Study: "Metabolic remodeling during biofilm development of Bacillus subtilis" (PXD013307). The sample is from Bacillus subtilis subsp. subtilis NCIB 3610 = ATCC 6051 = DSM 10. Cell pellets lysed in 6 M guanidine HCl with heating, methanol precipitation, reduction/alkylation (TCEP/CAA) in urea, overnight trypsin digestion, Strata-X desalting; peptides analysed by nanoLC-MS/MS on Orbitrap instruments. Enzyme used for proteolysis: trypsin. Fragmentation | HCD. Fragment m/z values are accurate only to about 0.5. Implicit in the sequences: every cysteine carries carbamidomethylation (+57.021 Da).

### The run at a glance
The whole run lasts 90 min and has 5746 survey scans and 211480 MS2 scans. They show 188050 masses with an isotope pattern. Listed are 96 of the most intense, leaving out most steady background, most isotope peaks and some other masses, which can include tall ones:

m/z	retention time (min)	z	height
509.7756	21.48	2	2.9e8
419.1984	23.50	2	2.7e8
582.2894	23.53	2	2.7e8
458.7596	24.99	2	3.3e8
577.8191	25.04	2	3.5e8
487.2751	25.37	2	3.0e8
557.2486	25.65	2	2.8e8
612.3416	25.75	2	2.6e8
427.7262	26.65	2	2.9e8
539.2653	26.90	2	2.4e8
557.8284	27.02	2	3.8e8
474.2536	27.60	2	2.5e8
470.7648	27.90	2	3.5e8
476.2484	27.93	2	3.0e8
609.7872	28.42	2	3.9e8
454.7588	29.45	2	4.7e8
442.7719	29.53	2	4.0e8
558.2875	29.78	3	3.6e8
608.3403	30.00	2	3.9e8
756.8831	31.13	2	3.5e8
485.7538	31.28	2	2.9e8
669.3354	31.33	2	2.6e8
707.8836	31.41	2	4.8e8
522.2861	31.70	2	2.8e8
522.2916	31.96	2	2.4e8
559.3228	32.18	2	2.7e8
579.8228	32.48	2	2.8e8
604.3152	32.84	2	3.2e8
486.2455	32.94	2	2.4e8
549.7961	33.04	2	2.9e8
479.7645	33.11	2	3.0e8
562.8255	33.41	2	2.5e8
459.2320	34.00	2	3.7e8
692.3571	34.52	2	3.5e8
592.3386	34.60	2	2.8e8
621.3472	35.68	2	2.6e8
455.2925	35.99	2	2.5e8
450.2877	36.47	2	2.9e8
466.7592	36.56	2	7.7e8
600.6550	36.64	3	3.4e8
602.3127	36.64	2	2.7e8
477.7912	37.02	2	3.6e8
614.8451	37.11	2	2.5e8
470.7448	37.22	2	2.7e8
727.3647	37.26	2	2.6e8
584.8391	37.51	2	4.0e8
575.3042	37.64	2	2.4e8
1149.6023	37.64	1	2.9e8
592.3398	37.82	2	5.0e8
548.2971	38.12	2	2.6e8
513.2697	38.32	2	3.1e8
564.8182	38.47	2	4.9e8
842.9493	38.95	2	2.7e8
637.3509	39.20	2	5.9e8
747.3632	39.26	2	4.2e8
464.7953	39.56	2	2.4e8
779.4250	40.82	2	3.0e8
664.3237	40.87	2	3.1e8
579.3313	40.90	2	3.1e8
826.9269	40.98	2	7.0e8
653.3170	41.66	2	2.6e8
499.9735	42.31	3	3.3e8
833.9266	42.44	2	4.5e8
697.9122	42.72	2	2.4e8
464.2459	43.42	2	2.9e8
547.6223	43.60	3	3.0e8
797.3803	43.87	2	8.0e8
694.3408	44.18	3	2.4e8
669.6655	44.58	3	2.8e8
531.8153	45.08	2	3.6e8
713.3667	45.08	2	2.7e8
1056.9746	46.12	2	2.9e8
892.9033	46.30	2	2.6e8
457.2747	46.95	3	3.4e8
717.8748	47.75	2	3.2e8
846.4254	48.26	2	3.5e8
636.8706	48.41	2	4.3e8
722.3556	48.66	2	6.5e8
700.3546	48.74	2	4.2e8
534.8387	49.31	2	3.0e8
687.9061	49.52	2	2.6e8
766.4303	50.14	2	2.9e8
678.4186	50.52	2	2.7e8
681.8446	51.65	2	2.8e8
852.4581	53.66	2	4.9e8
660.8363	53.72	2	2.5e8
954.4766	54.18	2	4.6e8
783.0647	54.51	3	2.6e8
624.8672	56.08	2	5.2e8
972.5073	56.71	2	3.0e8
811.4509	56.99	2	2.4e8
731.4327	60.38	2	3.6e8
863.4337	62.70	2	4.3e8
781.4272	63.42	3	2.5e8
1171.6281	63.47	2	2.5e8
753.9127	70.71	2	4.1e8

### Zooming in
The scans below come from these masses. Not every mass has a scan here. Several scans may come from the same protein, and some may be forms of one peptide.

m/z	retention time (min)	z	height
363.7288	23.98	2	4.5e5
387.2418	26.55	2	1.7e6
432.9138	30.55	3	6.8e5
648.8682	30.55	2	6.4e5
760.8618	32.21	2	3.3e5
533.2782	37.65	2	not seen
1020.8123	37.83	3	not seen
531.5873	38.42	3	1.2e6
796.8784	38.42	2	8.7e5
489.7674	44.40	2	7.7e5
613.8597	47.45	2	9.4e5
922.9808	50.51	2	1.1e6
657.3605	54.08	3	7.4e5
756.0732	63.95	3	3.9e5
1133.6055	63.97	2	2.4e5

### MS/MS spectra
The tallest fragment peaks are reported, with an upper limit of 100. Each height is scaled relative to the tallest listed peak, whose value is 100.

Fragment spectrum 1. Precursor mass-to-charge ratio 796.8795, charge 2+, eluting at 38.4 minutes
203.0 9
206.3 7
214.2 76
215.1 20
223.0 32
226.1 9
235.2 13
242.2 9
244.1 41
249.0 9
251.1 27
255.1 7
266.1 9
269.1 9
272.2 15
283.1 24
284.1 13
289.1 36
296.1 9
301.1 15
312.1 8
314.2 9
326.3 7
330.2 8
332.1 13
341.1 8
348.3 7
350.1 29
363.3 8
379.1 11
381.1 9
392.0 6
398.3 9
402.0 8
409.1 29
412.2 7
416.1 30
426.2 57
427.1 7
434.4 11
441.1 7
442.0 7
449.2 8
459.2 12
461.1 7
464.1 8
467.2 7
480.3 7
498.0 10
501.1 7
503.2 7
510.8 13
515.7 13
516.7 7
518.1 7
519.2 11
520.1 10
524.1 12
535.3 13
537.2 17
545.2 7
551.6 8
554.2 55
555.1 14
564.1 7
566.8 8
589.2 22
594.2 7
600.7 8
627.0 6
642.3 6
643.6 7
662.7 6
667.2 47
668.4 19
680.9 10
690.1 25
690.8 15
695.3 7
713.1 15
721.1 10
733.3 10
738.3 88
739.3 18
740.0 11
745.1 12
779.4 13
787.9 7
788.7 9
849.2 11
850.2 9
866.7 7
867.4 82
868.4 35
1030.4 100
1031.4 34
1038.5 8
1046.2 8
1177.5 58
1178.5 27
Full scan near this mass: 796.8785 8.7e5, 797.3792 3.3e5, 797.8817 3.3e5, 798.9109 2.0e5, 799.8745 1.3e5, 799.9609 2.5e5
Rank 1: NVSDFYEALQHNR
Confidence in the match: high
From: Cell division topological determinant MinJ (minJ, O34375)
Peak assignments:
214.2  b2
283.1  b3-H2O
289.1  y2
301.1  b3
416.1  b4
426.2  y3
427.1  y3 13C
434.4  y7++
515.7  y8++
537.2  y4-NH3
545.2  b5-H2O
554.2  y4
555.1  y4 13C
667.2  y5
668.4  y5 13C
738.3  y6
739.3  y6 13C
740.0  y12++
787.9  parent-H2O++
867.4  y7
868.4  y7 13C
1030.4  y8
1031.4  y8 13C
1177.5  y9
1178.5  y9 13C

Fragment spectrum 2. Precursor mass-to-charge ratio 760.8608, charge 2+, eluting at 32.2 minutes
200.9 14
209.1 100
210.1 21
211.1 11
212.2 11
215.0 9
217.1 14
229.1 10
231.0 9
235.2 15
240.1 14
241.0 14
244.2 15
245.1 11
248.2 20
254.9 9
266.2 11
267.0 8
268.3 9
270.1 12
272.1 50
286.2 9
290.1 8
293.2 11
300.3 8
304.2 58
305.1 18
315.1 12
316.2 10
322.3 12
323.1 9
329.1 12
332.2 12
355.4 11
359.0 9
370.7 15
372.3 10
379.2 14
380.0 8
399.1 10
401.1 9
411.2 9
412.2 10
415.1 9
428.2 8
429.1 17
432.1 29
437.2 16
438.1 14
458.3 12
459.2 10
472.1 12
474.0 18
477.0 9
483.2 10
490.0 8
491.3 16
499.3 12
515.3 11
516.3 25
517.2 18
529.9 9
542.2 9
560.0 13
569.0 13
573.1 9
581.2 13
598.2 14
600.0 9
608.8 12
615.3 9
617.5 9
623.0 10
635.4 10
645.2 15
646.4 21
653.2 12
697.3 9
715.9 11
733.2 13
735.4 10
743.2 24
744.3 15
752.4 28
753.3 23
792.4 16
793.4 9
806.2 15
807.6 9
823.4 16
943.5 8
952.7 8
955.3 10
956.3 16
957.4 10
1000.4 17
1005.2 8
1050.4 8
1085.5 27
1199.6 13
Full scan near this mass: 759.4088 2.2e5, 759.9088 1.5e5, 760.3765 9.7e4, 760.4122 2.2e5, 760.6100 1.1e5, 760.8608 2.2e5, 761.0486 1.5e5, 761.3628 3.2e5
Rank 1: HAIDEYFEGGVQR
Confidence in the match: high
From: Cyclic-di-AMP phosphodiesterase GdpP (gdpP, P37484)
Peak assignments:
209.1  b2
304.2  b3-H2O
322.3  b3
437.2  b4
516.3  y5
645.2  y6
792.4  y7
793.4  y7 13C
955.3  y8
1199.6  y10

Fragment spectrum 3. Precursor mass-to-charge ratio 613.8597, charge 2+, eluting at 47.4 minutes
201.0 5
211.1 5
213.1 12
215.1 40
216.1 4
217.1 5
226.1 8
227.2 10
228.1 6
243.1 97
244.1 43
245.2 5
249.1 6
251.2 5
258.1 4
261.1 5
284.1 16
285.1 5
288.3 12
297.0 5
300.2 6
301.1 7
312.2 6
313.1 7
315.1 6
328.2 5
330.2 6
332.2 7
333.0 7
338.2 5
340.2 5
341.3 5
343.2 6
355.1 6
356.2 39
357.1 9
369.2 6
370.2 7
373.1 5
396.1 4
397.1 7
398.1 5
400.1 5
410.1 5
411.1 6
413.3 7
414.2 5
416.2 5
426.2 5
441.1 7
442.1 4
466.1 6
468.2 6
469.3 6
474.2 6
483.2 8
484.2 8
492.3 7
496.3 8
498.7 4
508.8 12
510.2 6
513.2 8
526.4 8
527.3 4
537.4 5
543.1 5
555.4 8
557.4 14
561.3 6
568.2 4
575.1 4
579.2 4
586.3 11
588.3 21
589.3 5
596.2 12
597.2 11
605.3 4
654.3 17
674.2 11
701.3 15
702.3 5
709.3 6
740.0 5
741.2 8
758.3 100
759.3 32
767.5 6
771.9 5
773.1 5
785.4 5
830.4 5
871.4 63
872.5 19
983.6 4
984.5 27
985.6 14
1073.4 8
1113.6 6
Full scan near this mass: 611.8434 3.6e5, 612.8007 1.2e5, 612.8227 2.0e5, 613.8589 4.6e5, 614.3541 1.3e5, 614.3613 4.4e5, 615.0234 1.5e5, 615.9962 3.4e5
Rank 1: LEIIGLNGEIR
Confidence in the match: high
From: Cell division topological determinant MinJ (minJ, O34375)
Peak assignments:
215.1  a2
243.1  b2
288.3  y2
328.2  a3
338.2  b3-H2O
356.2  b3
357.1  b3 13C
474.2  y4
526.4  b5
557.4  y10++
588.3  y5
589.3  y5 13C
701.3  y6
702.3  y6 13C
758.3  y7
759.3  y7 13C
871.4  y8
872.5  y8 13C
984.5  y9
985.6  y9 13C
1113.6  y10

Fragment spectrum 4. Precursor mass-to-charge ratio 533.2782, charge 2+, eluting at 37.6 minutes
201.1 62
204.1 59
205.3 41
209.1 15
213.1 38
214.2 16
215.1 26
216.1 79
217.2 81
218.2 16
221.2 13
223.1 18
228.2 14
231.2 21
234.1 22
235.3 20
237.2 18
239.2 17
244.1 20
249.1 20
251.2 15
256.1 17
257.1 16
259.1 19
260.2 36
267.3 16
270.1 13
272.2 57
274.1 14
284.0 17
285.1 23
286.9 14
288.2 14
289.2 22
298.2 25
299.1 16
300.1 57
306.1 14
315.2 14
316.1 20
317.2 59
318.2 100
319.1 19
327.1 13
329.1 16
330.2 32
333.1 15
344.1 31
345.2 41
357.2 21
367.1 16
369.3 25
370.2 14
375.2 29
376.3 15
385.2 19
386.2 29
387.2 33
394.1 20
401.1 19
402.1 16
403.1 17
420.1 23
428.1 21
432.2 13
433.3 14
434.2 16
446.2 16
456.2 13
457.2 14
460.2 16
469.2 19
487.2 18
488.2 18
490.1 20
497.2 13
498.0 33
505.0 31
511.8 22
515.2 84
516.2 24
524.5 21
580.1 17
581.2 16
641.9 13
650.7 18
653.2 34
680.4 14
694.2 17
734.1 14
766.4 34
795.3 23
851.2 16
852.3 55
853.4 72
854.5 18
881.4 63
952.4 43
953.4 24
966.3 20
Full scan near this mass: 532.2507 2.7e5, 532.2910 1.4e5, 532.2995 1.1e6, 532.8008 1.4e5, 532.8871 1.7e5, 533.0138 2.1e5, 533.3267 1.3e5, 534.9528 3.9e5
Rank 1: IADIYDDLK
Confidence in the match: high
From: Cell division topological determinant MinJ (minJ, O34375)
Peak assignments:
260.2  y2
272.2  a3
300.1  b3
357.2  y3-H2O
375.2  y3
490.1  y4
524.5  parent-H2O++
653.2  y5
766.4  y6
881.4  y7
952.4  y8
953.4  y8 13C

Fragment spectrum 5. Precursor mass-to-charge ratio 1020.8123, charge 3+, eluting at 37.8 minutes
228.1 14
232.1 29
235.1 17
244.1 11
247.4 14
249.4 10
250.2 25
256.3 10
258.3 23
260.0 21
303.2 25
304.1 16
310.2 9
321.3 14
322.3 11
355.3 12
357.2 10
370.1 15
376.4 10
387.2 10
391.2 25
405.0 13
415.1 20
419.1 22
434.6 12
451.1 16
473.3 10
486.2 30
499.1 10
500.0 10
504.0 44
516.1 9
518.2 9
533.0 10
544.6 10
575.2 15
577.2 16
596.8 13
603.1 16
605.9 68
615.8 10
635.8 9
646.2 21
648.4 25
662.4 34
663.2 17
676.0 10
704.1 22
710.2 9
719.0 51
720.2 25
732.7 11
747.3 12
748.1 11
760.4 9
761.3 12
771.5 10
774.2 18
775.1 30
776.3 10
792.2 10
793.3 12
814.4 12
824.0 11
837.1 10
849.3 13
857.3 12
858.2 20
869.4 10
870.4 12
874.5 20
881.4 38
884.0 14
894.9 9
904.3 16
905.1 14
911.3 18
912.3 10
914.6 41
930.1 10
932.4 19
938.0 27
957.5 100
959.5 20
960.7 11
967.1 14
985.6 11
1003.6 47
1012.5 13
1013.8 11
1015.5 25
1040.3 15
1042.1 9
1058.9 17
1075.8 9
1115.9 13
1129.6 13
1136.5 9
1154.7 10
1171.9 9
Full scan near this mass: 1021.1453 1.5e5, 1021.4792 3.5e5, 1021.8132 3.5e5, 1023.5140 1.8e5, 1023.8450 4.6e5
Rank 1: ASYEGEHHELGILFVKDDREDEAVASGS
Confidence in the match: fairly high
From: Cell division topological determinant MinJ (minJ, O34375)
Peak assignments:
250.2  y3
321.3  y4
451.1  b4
605.9  b11++
662.4  b12++
719.0  b13++
774.2  b7
869.4  y16++
881.4  b23+++
911.3  b8
912.3  b8 13C
1040.3  b9
1075.8  y20++

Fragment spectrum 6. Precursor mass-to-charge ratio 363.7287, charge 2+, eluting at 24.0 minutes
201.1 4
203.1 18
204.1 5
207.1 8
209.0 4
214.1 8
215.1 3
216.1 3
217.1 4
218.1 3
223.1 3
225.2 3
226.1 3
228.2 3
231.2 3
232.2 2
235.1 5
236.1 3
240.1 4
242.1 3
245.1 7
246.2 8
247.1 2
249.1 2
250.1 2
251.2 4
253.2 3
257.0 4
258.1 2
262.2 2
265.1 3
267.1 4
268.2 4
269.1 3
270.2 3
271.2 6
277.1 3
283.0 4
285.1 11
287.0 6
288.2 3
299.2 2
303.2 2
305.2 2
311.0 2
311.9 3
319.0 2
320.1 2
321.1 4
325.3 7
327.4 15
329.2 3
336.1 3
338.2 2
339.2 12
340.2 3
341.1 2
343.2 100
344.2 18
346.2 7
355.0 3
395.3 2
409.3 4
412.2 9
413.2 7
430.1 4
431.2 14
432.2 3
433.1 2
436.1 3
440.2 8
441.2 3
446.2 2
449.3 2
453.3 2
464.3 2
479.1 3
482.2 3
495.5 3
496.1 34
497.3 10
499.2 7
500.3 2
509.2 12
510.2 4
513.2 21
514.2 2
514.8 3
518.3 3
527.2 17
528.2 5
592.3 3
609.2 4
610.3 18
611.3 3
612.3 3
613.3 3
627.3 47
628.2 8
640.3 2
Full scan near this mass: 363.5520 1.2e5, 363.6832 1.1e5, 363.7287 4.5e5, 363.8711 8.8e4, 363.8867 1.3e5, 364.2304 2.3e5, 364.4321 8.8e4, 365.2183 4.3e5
Rank 1: VNGIPVK
Confidence in the match: fairly high
From: Cell division topological determinant MinJ (minJ, O34375)
Peak assignments:
214.1  b2
246.2  y2
271.2  b3
343.2  y3
513.2  y5
514.2  y5 13C
610.3  y6-NH3
611.3  y6-NH3 13C
627.3  y6
628.2  y6 13C

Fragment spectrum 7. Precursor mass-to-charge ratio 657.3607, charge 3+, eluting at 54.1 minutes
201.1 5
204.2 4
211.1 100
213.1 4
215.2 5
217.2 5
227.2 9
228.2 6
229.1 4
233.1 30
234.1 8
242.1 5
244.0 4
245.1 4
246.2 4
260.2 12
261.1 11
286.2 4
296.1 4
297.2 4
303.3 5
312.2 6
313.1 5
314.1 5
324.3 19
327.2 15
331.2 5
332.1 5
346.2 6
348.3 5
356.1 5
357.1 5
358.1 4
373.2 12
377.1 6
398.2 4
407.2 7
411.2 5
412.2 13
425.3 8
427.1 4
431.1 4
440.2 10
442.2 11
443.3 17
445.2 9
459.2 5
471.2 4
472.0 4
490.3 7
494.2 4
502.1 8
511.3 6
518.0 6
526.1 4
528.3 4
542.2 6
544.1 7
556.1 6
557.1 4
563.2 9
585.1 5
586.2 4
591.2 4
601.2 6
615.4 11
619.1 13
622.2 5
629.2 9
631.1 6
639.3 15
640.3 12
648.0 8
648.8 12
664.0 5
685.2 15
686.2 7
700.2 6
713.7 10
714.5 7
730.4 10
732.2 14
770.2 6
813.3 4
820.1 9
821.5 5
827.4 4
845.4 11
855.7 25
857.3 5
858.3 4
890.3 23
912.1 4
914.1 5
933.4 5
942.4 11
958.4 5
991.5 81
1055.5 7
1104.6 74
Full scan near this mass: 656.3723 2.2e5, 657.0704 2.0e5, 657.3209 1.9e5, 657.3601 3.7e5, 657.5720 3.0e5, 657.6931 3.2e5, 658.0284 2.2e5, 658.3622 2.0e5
Rank 1: FIAVLNEHILTELENSK
Confidence in the match: fairly high
From: Cyclic-di-AMP phosphodiesterase GdpP (gdpP, P37484)
Peak assignments:
233.1  a2
332.1  b3
348.3  y3
713.7  y12++
820.1  y14++
855.7  y15++
933.4  y8

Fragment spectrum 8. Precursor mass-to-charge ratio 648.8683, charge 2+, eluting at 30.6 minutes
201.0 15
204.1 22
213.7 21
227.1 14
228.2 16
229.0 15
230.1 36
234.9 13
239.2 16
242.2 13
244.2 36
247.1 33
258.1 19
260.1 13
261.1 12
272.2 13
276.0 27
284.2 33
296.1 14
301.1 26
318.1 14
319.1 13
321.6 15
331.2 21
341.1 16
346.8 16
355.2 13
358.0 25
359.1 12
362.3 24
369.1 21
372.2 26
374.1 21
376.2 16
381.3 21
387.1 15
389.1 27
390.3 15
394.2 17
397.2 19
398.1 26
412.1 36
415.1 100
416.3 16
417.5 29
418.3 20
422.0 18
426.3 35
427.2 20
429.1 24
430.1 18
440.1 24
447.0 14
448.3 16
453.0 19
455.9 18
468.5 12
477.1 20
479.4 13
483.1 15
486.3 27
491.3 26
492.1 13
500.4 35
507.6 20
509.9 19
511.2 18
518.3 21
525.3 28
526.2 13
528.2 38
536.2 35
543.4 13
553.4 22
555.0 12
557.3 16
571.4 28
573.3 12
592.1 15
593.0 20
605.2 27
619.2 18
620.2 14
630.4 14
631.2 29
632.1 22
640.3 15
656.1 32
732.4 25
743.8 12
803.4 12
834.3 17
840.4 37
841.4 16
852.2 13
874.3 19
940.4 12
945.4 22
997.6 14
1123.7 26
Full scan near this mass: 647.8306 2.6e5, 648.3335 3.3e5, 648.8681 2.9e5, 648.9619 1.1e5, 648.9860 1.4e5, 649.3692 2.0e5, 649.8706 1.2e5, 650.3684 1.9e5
Rank 1: GGDQVAIKLPNGK
Confidence in the match: fairly high
From: Cyclic-di-AMP phosphodiesterase GdpP (gdpP, P37484)
Peak assignments:
204.1  y2
230.1  b3
318.1  y3
341.1  b4-NH3
358.0  b4
397.2  y4-H2O
415.1  y4
416.3  y4 13C
429.1  a5
440.1  b5-NH3
528.2  y5 or b6
656.1  y6
840.4  y8
841.4  y8 13C

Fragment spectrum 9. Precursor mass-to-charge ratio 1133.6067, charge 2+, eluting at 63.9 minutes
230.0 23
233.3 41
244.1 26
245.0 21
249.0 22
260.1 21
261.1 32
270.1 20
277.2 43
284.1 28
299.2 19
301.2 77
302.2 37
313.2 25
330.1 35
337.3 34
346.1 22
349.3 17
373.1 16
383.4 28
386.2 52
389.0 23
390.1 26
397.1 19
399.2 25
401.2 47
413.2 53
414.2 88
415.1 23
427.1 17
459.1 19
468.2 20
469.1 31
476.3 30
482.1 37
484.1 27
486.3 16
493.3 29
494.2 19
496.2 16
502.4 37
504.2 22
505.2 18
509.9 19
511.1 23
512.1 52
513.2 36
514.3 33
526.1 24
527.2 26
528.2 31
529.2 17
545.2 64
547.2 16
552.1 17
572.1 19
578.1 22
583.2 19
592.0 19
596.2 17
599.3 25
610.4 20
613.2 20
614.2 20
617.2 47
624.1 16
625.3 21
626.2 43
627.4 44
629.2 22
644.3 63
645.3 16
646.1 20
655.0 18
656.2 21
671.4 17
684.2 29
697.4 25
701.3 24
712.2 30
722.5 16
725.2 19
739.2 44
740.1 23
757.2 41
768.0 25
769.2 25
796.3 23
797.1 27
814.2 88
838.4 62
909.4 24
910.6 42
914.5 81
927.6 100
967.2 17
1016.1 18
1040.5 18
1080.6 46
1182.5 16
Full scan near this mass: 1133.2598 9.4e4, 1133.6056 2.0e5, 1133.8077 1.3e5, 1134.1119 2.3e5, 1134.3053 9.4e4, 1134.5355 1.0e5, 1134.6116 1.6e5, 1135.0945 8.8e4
Rank 1: DQGLMVLGIIPNTPAEDLELK
Confidence in the match: high
From: Cell division topological determinant MinJ (minJ, O34375)
Peak assignments:
244.1  b2
260.1  y2
284.1  b3-NH3
301.2  b3
397.1  b4-NH3
414.2  b4
415.1  b4 13C
502.4  y4
527.2  b5-H2O
528.2  b5-NH3
545.2  b5
599.3  y5-H2O
617.2  y5
626.2  b6-H2O
644.3  b6
645.3  b6 13C
757.2  b7
796.3  b8-H2O
814.2  b8
909.4  b9-H2O
914.5  y8
1040.5  b10

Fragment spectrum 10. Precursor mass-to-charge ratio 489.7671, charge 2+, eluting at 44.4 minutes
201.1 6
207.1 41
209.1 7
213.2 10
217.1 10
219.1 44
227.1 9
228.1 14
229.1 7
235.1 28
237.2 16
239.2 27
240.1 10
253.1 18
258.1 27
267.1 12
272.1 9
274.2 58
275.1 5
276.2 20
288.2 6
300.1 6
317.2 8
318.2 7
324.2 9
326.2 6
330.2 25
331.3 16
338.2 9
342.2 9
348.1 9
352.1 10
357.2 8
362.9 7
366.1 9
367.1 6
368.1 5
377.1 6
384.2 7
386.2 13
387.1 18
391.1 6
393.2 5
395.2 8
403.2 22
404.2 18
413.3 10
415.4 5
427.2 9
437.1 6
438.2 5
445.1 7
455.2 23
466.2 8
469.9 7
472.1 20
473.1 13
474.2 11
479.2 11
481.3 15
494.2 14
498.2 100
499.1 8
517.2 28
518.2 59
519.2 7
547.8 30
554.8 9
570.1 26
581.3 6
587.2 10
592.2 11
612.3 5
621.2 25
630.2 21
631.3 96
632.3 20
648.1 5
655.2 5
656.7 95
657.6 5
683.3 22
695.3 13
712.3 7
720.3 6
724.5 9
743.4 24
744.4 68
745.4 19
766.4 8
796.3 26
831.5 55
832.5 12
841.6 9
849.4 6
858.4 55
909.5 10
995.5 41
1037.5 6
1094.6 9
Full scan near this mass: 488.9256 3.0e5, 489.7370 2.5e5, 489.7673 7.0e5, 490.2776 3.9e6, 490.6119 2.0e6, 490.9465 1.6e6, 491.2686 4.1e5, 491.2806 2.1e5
Rank 1: FSILDEVR
Confidence in the match: high
From: Cyclic-di-AMP phosphodiesterase GdpP (gdpP, P37484)
Peak assignments:
207.1  a2
217.1  b2-H2O
235.1  b2
274.2  y2
330.2  b3-H2O
348.1  b3
386.2  y3-NH3
403.2  y3
518.2  y4
519.2  y4 13C
631.3  y5
632.3  y5 13C
744.4  y6
745.4  y6 13C
831.5  y7
832.5  y7 13C

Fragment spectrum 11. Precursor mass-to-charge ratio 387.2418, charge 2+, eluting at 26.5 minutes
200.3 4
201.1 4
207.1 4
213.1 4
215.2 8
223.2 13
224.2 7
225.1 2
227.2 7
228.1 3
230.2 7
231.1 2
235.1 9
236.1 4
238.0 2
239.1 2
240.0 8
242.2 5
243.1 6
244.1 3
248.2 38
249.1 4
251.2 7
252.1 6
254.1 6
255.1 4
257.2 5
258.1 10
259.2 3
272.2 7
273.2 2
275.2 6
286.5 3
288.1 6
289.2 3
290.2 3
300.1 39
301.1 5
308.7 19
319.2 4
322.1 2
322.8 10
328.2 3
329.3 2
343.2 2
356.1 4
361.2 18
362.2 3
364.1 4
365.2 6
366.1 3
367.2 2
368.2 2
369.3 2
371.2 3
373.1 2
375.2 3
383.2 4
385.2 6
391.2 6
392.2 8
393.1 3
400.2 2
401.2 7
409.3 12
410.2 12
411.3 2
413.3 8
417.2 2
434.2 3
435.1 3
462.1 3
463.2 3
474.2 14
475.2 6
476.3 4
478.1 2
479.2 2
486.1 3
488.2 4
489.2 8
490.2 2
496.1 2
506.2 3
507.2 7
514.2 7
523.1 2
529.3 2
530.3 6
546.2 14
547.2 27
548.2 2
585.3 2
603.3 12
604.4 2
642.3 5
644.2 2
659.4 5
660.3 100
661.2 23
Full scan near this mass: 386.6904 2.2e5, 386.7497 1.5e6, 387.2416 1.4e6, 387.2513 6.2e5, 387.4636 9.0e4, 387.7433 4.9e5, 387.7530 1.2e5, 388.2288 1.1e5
Rank 1: IGEIITK
Confidence in the match: low
Close rivals: LIGETLK - very low
More than one peptide fits the precursor and some of the fragments.
From: Cell division topological determinant MinJ (minJ, O34375), if the peptide is right
Peak assignments under the best match:
248.2  y2
272.2  a3
300.1  b3
361.2  y3
362.2  y3 13C
413.3  b4
474.2  y4
475.2  y4 13C
585.3  y5-H2O
603.3  y5
604.4  y5 13C
642.3  y6-H2O
660.3  y6
661.2  y6 13C

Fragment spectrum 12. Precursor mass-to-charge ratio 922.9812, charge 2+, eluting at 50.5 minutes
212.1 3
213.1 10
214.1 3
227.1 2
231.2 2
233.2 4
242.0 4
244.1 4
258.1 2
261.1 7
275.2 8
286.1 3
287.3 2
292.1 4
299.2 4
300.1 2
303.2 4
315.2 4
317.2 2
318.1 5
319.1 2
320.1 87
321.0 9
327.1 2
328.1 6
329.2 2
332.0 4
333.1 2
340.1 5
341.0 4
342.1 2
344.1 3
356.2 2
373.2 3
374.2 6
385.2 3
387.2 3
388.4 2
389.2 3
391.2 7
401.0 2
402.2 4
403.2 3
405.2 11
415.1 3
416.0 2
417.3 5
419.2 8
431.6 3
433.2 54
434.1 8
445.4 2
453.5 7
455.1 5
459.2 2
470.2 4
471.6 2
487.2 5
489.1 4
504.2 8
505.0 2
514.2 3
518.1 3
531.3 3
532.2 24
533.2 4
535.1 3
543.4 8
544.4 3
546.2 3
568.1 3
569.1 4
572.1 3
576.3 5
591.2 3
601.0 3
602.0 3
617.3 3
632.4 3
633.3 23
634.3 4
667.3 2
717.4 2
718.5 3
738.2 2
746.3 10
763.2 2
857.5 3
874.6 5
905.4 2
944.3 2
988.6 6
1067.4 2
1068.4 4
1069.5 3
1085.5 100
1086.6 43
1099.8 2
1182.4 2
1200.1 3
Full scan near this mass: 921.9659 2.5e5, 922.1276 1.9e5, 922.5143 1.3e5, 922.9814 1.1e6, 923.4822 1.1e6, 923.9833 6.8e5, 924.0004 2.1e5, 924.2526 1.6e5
Rank 1: DGFIVIDPNQIGSSVQR
Confidence in the match: high
From: Cyclic-di-AMP phosphodiesterase GdpP (gdpP, P37484)
Peak assignments:
286.1  y2-NH3
292.1  a3
320.1  b3
402.2  y3
405.2  a4
415.1  b4-H2O
433.2  b4
434.1  b4 13C
489.1  y4
504.2  a5
514.2  b5-H2O
532.2  b5
533.2  b5 13C
543.4  y10++
576.3  y5
633.3  y6
634.3  y6 13C
746.3  y7
988.6  y9
1085.5  y10
1086.6  y10 13C

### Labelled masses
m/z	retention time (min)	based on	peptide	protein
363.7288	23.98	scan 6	VNGIPVK	minJ
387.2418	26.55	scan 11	IGEIITK (uncertain)	minJ, if the peptide is right
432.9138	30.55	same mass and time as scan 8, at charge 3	GGDQVAIKLPNGK	gdpP
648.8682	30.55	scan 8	GGDQVAIKLPNGK	gdpP
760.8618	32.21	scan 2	HAIDEYFEGGVQR	gdpP
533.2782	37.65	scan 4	IADIYDDLK	minJ
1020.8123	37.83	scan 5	ASYEGEHHELGILFVKDDREDEAVASGS	minJ
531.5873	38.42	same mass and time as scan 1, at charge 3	NVSDFYEALQHNR	minJ
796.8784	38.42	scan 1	NVSDFYEALQHNR	minJ
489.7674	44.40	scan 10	FSILDEVR	gdpP
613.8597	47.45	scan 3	LEIIGLNGEIR	minJ
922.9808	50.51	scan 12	DGFIVIDPNQIGSSVQR	gdpP
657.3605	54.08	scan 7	FIAVLNEHILTELENSK	gdpP
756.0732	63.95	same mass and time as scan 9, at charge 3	DQGLMVLGIIPNTPAEDLELK	minJ
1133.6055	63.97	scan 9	DQGLMVLGIIPNTPAEDLELK	minJ

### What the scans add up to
- Scans 1, 3, 4, 5, 6 and 9: 6 peptides of Cell division topological determinant MinJ (minJ, O34375). These scans cover residues 48-56, 303-323, 331-350, 355-365 and 370-397 of its 397 residues. Scan 11 may belong here too.
- Scans 2, 7, 8, 10 and 12: 5 peptides of Cyclic-di-AMP phosphodiesterase GdpP (gdpP, P37484). These scans cover residues 227-251, 292-304, 369-385 and 647-659 of its 659 residues.